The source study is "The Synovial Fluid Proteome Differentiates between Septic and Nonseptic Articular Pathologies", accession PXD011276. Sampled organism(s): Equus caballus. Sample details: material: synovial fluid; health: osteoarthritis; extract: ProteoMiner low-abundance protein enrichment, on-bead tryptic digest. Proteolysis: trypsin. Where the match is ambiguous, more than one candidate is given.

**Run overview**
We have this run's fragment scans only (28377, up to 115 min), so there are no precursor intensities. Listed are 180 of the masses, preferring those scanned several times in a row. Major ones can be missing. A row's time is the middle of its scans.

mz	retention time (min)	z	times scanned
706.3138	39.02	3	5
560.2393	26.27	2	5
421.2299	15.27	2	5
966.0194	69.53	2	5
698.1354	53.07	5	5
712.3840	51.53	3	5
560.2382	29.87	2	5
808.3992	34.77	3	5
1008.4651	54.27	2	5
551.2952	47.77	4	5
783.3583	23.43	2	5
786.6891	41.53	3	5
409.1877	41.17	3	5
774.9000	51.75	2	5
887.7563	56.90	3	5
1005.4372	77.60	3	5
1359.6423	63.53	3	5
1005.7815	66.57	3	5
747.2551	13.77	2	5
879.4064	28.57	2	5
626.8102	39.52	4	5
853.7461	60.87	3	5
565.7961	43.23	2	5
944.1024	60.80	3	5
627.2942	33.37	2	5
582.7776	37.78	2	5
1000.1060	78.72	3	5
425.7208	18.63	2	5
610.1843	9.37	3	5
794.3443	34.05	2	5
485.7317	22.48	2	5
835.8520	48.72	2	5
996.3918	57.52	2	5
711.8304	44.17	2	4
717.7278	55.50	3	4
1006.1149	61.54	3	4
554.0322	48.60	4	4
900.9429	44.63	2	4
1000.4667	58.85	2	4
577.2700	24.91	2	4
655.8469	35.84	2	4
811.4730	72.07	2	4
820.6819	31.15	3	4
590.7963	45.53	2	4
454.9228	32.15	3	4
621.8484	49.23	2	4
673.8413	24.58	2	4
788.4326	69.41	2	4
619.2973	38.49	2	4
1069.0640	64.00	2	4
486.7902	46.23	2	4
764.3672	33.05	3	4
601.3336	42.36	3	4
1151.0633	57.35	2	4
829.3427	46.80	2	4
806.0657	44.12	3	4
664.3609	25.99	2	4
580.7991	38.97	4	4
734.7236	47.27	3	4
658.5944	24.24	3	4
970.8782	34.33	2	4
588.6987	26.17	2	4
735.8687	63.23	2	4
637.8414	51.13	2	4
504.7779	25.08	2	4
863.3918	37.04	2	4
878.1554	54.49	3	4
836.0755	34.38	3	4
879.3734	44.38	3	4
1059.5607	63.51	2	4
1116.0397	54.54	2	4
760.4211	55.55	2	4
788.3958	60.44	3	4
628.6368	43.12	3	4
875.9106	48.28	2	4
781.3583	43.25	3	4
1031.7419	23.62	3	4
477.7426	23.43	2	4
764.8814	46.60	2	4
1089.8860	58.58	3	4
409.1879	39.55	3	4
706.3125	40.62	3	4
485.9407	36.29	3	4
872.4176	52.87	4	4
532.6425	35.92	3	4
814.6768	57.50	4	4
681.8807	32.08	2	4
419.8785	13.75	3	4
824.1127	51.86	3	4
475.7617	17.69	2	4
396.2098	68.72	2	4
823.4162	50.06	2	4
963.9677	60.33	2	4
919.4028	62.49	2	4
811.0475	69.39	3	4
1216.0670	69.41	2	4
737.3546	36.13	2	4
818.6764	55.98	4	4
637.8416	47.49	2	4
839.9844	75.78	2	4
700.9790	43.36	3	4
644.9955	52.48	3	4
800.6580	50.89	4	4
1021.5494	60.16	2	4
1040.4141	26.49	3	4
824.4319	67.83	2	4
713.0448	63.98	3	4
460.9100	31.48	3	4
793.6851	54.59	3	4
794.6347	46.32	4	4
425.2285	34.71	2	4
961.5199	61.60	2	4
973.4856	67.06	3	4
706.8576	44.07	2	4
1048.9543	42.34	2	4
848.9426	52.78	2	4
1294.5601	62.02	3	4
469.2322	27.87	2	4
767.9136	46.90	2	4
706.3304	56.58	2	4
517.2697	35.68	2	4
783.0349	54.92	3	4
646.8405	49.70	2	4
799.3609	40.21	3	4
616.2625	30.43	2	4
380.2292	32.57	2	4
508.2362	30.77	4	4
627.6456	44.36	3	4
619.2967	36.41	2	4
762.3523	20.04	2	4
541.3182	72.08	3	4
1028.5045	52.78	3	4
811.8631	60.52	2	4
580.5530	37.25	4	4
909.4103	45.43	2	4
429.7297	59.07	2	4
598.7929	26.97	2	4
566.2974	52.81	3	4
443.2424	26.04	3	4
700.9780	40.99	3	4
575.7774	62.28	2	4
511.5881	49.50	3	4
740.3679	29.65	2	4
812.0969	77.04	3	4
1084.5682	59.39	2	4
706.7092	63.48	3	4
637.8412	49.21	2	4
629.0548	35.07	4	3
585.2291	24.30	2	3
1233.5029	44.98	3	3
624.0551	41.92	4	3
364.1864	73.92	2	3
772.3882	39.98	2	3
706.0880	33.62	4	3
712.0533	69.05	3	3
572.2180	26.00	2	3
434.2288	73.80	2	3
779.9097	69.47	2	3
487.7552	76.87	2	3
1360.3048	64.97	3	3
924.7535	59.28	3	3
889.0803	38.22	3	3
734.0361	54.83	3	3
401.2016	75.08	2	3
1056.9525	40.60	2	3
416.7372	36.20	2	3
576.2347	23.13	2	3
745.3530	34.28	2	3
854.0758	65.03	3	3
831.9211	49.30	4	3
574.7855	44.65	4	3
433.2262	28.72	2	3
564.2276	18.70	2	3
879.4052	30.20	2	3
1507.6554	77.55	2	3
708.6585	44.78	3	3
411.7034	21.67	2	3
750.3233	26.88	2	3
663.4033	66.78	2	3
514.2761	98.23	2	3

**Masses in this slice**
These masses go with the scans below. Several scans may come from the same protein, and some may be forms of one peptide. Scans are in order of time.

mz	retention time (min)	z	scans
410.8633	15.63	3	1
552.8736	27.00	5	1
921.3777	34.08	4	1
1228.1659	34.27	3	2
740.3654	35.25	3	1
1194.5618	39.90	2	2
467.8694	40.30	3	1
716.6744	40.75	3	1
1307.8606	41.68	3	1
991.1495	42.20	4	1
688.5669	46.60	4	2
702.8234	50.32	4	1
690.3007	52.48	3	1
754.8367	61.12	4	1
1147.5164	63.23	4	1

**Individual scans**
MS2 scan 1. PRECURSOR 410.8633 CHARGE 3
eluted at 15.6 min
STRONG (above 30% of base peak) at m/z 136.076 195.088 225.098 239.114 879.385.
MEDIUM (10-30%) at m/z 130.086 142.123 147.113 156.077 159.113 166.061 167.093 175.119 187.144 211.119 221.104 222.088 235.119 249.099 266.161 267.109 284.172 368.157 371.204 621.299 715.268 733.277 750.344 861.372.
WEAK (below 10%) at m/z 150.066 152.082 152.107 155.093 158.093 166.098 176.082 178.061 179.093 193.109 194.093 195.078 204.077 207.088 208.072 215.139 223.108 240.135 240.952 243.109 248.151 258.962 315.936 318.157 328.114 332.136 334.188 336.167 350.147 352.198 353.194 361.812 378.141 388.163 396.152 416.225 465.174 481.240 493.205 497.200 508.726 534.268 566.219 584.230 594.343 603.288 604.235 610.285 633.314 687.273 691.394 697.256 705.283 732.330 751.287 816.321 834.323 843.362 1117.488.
What each peak is: y1-NH3 = 130.09, Y immonium = 136.08, y1 = 147.11, a2 = 187.14, b2 = 215.14, y2-H2O = 266.16, y2 = 284.17, b3-H2O = 334.19, int(THE-H2O) = 350.15, b3 = 352.20, y3-H2O = 353.19, int(THE) = 368.16, y3 = 371.20, int(HEE-H2O) = 378.14, int(YSH) = 388.16, int(HEE) = 396.15, b4 = 481.24, int(THEE) = 497.20, y8^2 = 508.73, y4 = 534.27, y5-H2O = 603.29, b5 = 610.29, y5 = 621.30, y6-H2O = 732.33, y6 = 750.34, y7-H2O = 861.37, y7 = 879.39, y9 = 1117.49
Best hit: ITHEESYSHK
Assignment confidence: 0.99

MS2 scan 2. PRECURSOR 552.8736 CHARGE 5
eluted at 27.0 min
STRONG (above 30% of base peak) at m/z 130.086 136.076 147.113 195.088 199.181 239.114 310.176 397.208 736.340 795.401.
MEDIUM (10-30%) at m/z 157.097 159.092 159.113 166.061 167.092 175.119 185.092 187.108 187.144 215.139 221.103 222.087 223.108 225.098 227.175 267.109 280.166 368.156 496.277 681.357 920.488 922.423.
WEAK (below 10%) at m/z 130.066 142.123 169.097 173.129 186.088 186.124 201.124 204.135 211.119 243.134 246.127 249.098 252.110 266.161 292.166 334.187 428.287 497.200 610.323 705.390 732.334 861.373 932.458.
What each peak is: y1-NH3 = 130.09, Y immonium = 136.08, y1 = 147.11, int(VS-CO) = 159.11, int(VS-H2O) = 169.10, int(NA) = 186.09, int(VS) = 187.11, int(IT-CO) = 187.14, a2 = 199.18, int(TH-CO) = 211.12, int(IT) = 215.14, int(TH-H2O) = 221.10, int(SH) = 225.10, b2 = 227.18, int(TH) = 239.11, int(IE) = 243.13, int(HE-H2O) = 249.10, int(NH) = 252.11, int(HK) = 266.16, int(HE) = 267.11, y2-H2O = 292.17, y2 = 310.18, int(THE) = 368.16, y3 = 397.21, y4 = 496.28, int(THEE) = 497.20, y5 = 610.32, y6 = 681.36, y7 = 795.40, y8 = 932.46
Best hit: LITHEESYSHKIEFNHNANVSYK
Assignment confidence: 0.90

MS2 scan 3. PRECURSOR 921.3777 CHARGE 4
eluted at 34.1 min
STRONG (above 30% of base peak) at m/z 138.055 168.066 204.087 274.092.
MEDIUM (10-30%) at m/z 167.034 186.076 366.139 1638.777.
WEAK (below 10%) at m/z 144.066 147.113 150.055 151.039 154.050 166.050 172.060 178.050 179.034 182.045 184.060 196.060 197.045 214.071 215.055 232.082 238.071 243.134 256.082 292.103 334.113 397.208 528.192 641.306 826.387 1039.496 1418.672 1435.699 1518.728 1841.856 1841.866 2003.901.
What each peak is: HexNAc fragment = 138.06, HexNAc fragment = 144.07, y1 = 147.11, HexNAc-2H2O = 168.07, HexNAc-H2O = 186.08, HexNAc = 204.09, b2 = 243.13, NeuAc-H2O = 274.09, NeuAc = 292.10, HexHexNAc = 366.14, y3 = 397.21, Hex2HexNAc = 528.19, b5 = 641.31, b7 = 826.39, b9 = 1039.50, Y0 = 1435.70, Y1 = 1638.78, Y2 = 1841.86, Y3 = 2003.90
Best hit: IEFNHNAN(HexNAc5Hex4NeuAc2)VSYK via the M+1 peak
Assignment confidence: 0.90

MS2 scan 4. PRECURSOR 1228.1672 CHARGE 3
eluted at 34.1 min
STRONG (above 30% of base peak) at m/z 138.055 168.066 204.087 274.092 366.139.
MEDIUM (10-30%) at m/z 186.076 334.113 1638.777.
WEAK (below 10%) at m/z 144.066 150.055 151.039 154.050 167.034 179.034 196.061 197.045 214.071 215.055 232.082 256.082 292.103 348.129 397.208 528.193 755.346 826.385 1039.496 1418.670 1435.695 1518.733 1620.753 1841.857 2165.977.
What each peak is: HexNAc fragment = 138.06, HexNAc fragment = 144.07, HexNAc-2H2O = 168.07, HexNAc-H2O = 186.08, HexNAc = 204.09, NeuAc-H2O = 274.09, NeuAc = 292.10, HexHexNAc = 366.14, y3 = 397.21, Hex2HexNAc = 528.19, b6 = 755.35, b7 = 826.39, b9 = 1039.50, Y0 = 1435.70, Y1 = 1638.78, Y2 = 1841.86, Y4 = 2165.98
Best hit: IEFNHNAN(HexNAc5Hex4NeuAc2)VSYK via the M+1 peak
Assignment confidence: 0.90

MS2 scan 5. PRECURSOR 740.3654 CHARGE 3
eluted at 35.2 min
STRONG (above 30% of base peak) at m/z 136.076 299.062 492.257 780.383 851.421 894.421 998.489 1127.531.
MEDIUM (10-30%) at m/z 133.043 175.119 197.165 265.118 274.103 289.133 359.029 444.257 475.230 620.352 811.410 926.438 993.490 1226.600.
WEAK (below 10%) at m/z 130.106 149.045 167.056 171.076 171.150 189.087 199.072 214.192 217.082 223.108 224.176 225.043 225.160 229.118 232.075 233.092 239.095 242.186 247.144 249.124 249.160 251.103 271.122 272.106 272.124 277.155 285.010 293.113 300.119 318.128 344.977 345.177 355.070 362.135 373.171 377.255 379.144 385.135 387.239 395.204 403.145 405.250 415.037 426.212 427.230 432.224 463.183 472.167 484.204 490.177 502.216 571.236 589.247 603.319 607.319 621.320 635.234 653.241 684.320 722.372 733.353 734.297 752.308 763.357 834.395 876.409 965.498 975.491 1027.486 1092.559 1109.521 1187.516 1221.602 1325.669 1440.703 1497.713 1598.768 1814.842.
What each peak is: C(cam) immonium = 133.04, Y immonium = 136.08, y1 = 175.12, int(SE-CO) = 189.09, int(SE-H2O) = 199.07, a2 = 214.19, int(SE) = 217.08, int(YS-CO) = 223.11, b2-H2O = 224.18, b2-NH3 = 225.16, int(VE) = 229.12, int(AC(cam)) = 232.08, int(YS-H2O) = 233.09, b2 = 242.19, int(LY-CO) = 249.16, int(YS) = 251.10, int(GDV) = 272.12, int(TGD) = 274.10, int(LY) = 277.16, int(C(cam)K) = 289.13, int(SET-H2O) = 300.12, int(SET) = 318.13, int(TGDV) = 373.17, a3 = 377.26, int(FAC(cam)) = 379.14, b3-H2O = 387.24, y3 = 395.20, int(ETGD) = 403.15, b3 = 405.25, y7^2 = 426.21, y4-NH3 = 475.23, y4 = 492.26, b5-H2O = 603.32, y5 = 620.35, b5 = 621.32, b6 = 722.37, y6-NH3 = 763.36, y6 = 780.38, y7-NH3 = 834.40, y7 = 851.42, b8-H2O = 876.41, b8 = 894.42, a9 = 965.50, b9 = 993.49, y8 = 998.49, b10 = 1092.56, y9-H2O = 1109.52, y9 = 1127.53, b11 = 1221.60, y10 = 1226.60, y11 = 1325.67, y12 = 1440.70, y13 = 1497.71, y14 = 1598.77, y16 = 1814.84
Best hit: KLYSETGDVVEFAC(cam)KPGYR
Assignment confidence: 0.99

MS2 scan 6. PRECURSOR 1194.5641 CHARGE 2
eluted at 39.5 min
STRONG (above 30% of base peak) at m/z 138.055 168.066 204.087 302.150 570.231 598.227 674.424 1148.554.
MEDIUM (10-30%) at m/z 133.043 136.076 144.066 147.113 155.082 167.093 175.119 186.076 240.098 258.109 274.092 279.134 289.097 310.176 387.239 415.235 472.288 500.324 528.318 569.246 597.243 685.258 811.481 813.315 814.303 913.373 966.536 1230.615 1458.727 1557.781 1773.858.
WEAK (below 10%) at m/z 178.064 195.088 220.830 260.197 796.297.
What each peak is: C(cam) immonium = 133.04, Y immonium = 136.08, y1 = 147.11, b2-H2O = 240.10, b2 = 258.11, y2 = 260.20, int(PGF) = 302.15, int(PGFL) = 415.24, int(PGFLL) = 528.32, b5-H2O = 597.24, b5-NH3 = 598.23, y6 = 674.42, b6-NH3 = 685.26, y7 = 811.48, b7-H2O = 813.32, b7-NH3 = 814.30, b8-NH3 = 913.37, y10 = 1230.62, y12 = 1458.73, y13 = 1557.78, y15 = 1773.86
Best hit: QEYGHSEVVEC(cam)VC(cam)HPGFLLK
Assignment confidence: 0.90

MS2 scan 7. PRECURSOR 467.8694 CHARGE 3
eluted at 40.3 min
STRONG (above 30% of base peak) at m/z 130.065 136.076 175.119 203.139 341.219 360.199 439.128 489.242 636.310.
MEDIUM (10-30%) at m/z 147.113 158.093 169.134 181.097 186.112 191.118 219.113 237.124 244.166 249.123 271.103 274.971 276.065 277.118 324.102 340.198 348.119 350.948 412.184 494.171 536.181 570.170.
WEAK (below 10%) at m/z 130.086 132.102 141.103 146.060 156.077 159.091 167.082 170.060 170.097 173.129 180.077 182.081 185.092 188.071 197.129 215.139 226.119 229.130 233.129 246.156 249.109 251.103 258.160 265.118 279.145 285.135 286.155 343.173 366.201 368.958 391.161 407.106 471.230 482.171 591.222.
What each peak is: Y immonium = 136.08, y1-NH3 = 158.09, int(PV-CO) = 169.13, y1 = 175.12, int(PV) = 197.13, y2-NH3 = 229.13, y2 = 246.16, int(FE-CO) = 249.12, int(C(cam)D) = 276.07, int(FE) = 277.12, b2 = 324.10, y3-NH3 = 343.17, y3 = 360.20, int(FEN) = 391.16, int(C(cam)DM) = 407.11, b3 = 439.13, y4-H2O = 471.23, y4 = 489.24, b4 = 570.17, y5 = 636.31
Best hit: YC(cam)DMPVFENAR
Assignment confidence: 0.99

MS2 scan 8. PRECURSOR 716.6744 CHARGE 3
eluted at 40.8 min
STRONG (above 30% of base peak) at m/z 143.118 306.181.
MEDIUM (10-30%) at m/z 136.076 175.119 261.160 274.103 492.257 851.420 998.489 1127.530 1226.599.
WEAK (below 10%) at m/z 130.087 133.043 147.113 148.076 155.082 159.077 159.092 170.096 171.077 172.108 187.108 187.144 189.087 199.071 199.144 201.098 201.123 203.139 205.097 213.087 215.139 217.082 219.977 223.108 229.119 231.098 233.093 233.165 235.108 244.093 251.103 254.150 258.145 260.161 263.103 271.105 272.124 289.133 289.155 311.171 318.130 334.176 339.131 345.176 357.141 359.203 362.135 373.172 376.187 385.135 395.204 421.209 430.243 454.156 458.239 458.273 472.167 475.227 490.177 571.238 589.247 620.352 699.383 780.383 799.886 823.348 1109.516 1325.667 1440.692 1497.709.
Relative to scan 5, the neutral mass is about 71.07 Da lighter. The peaks in common include that scan's y6, y7, y8, y9, y10, y11, y12 and y13. Moved by the same mass: that scan's b3 to 334.18 (b2 here), b8 to 823.35 (b7 here).
What each peak is: C(cam) immonium = 133.04, Y immonium = 136.08, a1 = 143.12, int(PG) = 155.08, int(TG) = 159.08, y1 = 175.12, int(SE-CO) = 189.09, int(SE-H2O) = 199.07, int(VV) = 199.14, int(VE-CO) = 201.12, int(ET-H2O) = 213.09, int(SE) = 217.08, int(YS-CO) = 223.11, int(VE) = 229.12, int(ET) = 231.10, int(YS-H2O) = 233.09, int(YS) = 251.10, int(GDV) = 272.12, int(TGD) = 274.10, int(C(cam)K) = 289.13, a2 = 306.18, int(SET) = 318.13, b2 = 334.18, int(TGDV) = 373.17, int(VEF) = 376.19, y3 = 395.20, b3 = 421.21, y4-NH3 = 475.23, y4 = 492.26, y5 = 620.35, y6 = 780.38, y14^2 = 799.89, b7 = 823.35, y7 = 851.42, y8 = 998.49, y9-H2O = 1109.52, y9 = 1127.53, y10 = 1226.60, y11 = 1325.67, y12 = 1440.69, y13 = 1497.71
Best hit: (cam)-LYSETGDVVEFAC(cam)KPGYR
Assignment confidence: 0.75

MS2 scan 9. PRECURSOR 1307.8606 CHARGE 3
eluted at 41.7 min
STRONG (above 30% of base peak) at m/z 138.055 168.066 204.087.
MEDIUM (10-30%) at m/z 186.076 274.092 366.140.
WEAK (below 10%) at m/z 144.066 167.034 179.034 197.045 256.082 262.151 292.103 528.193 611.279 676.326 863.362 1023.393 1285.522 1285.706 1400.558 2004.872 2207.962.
What each peak is: HexNAc fragment = 138.06, HexNAc fragment = 144.07, HexNAc-2H2O = 168.07, HexNAc-H2O = 186.08, HexNAc = 204.09, y2 = 262.15, HexHexNAc = 366.14, Hex2HexNAc = 528.19, y5 = 611.28, y7 = 863.36, y8 = 1023.39, y10 = 1285.52, y11 = 1400.56, Y0 = 2004.87, Y1 = 2207.96
Best hit: LNYTLDYVC(cam)HDGYESR carrying about 1915 Da of N-glycan of unsettled composition, taking the precursor as the M+2 isotope peak
Assignment confidence: 0.90

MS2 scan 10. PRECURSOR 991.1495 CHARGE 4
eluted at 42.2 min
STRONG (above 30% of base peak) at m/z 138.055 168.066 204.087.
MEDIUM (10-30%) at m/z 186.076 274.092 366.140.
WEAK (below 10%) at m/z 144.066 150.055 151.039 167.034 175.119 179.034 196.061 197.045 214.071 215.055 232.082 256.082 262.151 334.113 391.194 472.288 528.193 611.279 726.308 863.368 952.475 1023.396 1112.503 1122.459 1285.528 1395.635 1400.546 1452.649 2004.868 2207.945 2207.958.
What each peak is: HexNAc fragment = 138.06, HexNAc fragment = 144.07, HexNAc-2H2O = 168.07, y1 = 175.12, HexNAc-H2O = 186.08, HexNAc = 204.09, y2 = 262.15, HexHexNAc = 366.14, b3 = 391.19, Hex2HexNAc = 528.19, y5 = 611.28, y6 = 726.31, y7 = 863.37, y8 = 1023.40, y9 = 1122.46, y10 = 1285.53, y11 = 1400.55, Y0 = 2004.87, Y1 = 2207.96
Best hit: LNYTLDYVC(cam)HDGYESR plus an N-glycan near 1956 Da; its composition is open, taking the precursor as the M+1 isotope peak
Assignment confidence: 0.90

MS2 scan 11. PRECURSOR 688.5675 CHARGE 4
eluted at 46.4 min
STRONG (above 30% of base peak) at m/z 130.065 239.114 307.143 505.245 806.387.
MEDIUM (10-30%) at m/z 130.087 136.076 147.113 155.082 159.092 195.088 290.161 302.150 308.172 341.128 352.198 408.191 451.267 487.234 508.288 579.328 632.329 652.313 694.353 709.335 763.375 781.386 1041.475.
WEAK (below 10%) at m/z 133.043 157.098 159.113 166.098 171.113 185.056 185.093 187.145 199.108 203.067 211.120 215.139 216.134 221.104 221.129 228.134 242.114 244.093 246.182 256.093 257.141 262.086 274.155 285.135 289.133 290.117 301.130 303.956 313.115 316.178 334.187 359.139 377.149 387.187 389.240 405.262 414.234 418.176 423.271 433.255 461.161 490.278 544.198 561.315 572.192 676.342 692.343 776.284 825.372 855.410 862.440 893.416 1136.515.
What each peak is: y1-NH3 = 130.09, C(cam) immonium = 133.04, Y immonium = 136.08, y1 = 147.11, int(PG) = 155.08, int(VG) = 157.10, W immonium = 159.09, int(PT-CO) = 171.11, int(DS-H2O) = 185.06, int(SP) = 185.09, int(TI-CO) = 187.15, int(PT) = 199.11, int(DS) = 203.07, a2 = 211.12, int(TI) = 215.14, b2-H2O = 221.10, int(VQ) = 228.13, b2 = 239.11, int(SPG) = 242.11, int(GAD) = 244.09, int(HF-CO) = 257.14, int(TC(cam)) = 262.09, int(HF) = 285.14, y2-H2O = 289.13, y2-NH3 = 290.12, int(YH) = 301.13, int(PGF) = 302.15, y2 = 307.14, b3-H2O = 334.19, int(PTC(cam)-H2O) = 341.13, b3 = 352.20, int(PTC(cam)) = 359.14, y3 = 408.19, a4 = 423.27, b4-H2O = 433.26, b4 = 451.27, int(C(cam)YH) = 461.16, y4-H2O = 487.23, b5-H2O = 490.28, y4 = 505.25, b5 = 508.29, b6-H2O = 561.32, b6 = 579.33, y5 = 652.31, b7-H2O = 676.34, b7 = 694.35, y6 = 709.34, b8-H2O = 763.38, b8 = 781.39, y7 = 806.39, b9-H2O = 862.44, y8 = 893.42, b19-H2O^2 = 1041.48, y10 = 1136.52
Best hit: HTIVGADSVQC(cam)YHFGWSPGFPTC(cam)K
Assignment confidence: 0.99

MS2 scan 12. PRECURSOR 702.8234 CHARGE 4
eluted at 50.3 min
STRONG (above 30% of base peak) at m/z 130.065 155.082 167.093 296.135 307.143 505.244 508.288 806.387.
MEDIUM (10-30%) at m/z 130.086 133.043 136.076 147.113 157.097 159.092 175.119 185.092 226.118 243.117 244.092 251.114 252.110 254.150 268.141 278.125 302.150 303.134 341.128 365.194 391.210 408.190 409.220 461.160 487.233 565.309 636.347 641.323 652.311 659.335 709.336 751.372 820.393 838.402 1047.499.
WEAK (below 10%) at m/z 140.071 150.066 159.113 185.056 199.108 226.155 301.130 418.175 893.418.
Against scan 11, this peptide measures about 57.02 Da heavier. Recurring here: scan 11's y1, y2, y3, y4, y5, y6, y7 and y8. Moved by the same mass: that scan's b2 to 296.14, b3 to 409.22, b4 to 508.29, b5 to 565.31, b6 to 636.35.
What each peak is: y1-NH3 = 130.09, C(cam) immonium = 133.04, Y immonium = 136.08, y1 = 147.11, int(PG) = 155.08, int(VG) = 157.10, W immonium = 159.09, a1 = 167.09, int(SP) = 185.09, int(PT) = 199.11, int(GAD) = 244.09, a2 = 268.14, b2-H2O = 278.13, b2 = 296.14, int(YH) = 301.13, int(PGF) = 302.15, y2 = 307.14, b3-H2O = 391.21, y3 = 408.19, b3 = 409.22, int(C(cam)YH) = 461.16, y4-H2O = 487.23, y4 = 505.24, b4 = 508.29, b5 = 565.31, b6 = 636.35, y5 = 652.31, y6 = 709.34, b7 = 751.37, y7 = 806.39, b8-H2O = 820.39, b8 = 838.40, y8 = 893.42
Best hit: (cam)-HTIVGADSVQC(cam)YHFGWSPGFPTC(cam)K
Assignment confidence: 0.65
Next best: H(cam)TIVGADSVQC(cam)YHFGWSPGFPTC(cam)K 0.05

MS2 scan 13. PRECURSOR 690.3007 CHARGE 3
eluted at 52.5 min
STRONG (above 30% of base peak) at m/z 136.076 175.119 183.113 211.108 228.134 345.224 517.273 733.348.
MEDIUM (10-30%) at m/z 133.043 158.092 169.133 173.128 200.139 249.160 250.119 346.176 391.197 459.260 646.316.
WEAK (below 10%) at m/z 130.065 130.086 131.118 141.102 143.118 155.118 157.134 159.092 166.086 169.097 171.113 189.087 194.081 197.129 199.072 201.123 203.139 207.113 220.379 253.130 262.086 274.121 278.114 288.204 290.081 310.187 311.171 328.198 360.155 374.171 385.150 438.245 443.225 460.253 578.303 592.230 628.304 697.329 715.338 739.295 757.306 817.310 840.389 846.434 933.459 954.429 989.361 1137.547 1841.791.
What each peak is: C(cam) immonium = 133.04, Y immonium = 136.08, int(GI-CO) = 143.12, y1-NH3 = 158.09, int(GI) = 171.11, int(SL-CO) = 173.13, y1 = 175.12, int(SL-H2O) = 183.11, a2 = 200.14, int(SL) = 201.12, b2-NH3 = 211.11, b2 = 228.13, int(NY-CO) = 250.12, int(IC(cam)) = 274.12, int(NY) = 278.11, y2 = 288.20, y3-NH3 = 328.20, y3 = 345.22, b3-NH3 = 374.17, b3 = 391.20, y4-NH3 = 443.23, y4 = 460.25, y5 = 517.27, y6-H2O = 628.30, y6 = 646.32, y7-H2O = 715.34, y7 = 733.35, b6 = 817.31, y8 = 846.43, y9 = 933.46, b8 = 989.36, y11 = 1137.55
Best hit: LNYIC(cam)EDGFSLSEGDGIR, carrying an aluminium ion in place of three protons (+23.958 Da) at an undetermined site
Assignment confidence: 0.90

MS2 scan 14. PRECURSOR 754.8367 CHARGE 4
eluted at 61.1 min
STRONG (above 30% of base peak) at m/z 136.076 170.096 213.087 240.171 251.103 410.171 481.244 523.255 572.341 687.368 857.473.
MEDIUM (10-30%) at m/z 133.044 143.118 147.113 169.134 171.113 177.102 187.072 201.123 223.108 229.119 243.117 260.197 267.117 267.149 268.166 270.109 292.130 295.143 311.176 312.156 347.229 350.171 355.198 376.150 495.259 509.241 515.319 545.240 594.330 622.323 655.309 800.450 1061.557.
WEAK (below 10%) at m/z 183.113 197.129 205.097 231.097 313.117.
What each peak is: C(cam) immonium = 133.04, Y immonium = 136.08, y1 = 147.11, a2 = 201.12, b2 = 229.12, y2 = 260.20, int(DGP) = 270.11, y3 = 347.23, y5 = 515.32, y6 = 572.34, y7 = 687.37, y8 = 800.45, y9 = 857.47, y11 = 1061.56
Best hit: LDSYQYGEEVMYSC(cam)TEGFGIDGPASIK
Assignment confidence: 0.90

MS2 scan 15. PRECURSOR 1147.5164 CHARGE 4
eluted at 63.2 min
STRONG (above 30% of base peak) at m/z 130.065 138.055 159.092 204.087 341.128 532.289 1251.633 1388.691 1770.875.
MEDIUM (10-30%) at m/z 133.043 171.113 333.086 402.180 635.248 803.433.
What each peak is: C(cam) immonium = 133.04, W immonium = 159.09, int(GL) = 171.11, int(C(cam)GD) = 333.09, b3 = 402.18, y4 = 532.29, int(PTC(cam)FE) = 635.25, y7 = 803.43, y11 = 1251.63, y12 = 1388.69, y16 = 1770.88
Best hit: IQC(cam)VDGEWTTLPTC(cam)FEEESTC(cam)GDVPGLDHGYVELSAPPYR via the M+2 peak
Assignment confidence: 0.60

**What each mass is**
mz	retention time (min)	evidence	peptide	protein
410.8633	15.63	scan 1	ITHEESYSHK	CFH
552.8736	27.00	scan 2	LITHEESYSHKIEFNHNANVSYK	CFH
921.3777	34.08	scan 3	IEFNHNAN(HexNAc5Hex4NeuAc2)VSYK via the M+1 peak	CFH
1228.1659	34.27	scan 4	IEFNHNAN(HexNAc5Hex4NeuAc2)VSYK via the M+1 peak	CFH
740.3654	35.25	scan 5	KLYSETGDVVEFAC(cam)KPGYR	CFH
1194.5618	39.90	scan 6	QEYGHSEVVEC(cam)VC(cam)HPGFLLK	CFH
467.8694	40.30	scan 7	YC(cam)DMPVFENAR	CFH
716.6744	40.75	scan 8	(cam)-LYSETGDVVEFAC(cam)KPGYR (uncertain)	CFH, if the peptide is right
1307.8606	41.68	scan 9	LNYTLDYVC(cam)HDGYESR plus an N-glycan near 1915 Da; its composition is open, taking the precursor as the M+2 isotope peak	CFH
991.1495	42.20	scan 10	LNYTLDYVC(cam)HDGYESR with an N-glycan of about 1956 Da, composition not settled, taking the precursor as the M+1 isotope peak	CFH
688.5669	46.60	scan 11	HTIVGADSVQC(cam)YHFGWSPGFPTC(cam)K	CFH
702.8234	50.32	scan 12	(cam)-HTIVGADSVQC(cam)YHFGWSPGFPTC(cam)K (uncertain)	CFH, if the peptide is right
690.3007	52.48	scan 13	LNYIC(cam)EDGFSLSEGDGIR with an aluminium ion in place of three protons (+23.958 Da) (unlocalised)	CFH
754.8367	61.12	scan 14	LDSYQYGEEVMYSC(cam)TEGFGIDGPASIK	CFH
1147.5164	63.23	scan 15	IQC(cam)VDGEWTTLPTC(cam)FEEESTC(cam)GDVPGLDHGYVELSAPPYR via the M+2 peak (uncertain)	CFH, if the peptide is right

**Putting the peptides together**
- Scans 1, 2, 3, 4, 5, 6, 7, 9, 10, 11, 13 and 14: 10 peptides of Complement factor H (CFH, F7E3H8). These scans cover residues 516-526, 536-551, 609-632, 655-674, 766-788, 911-928, 960-986 and 1143-1161 of its 1192 residues. Scans 8, 12 and 15 may belong here too.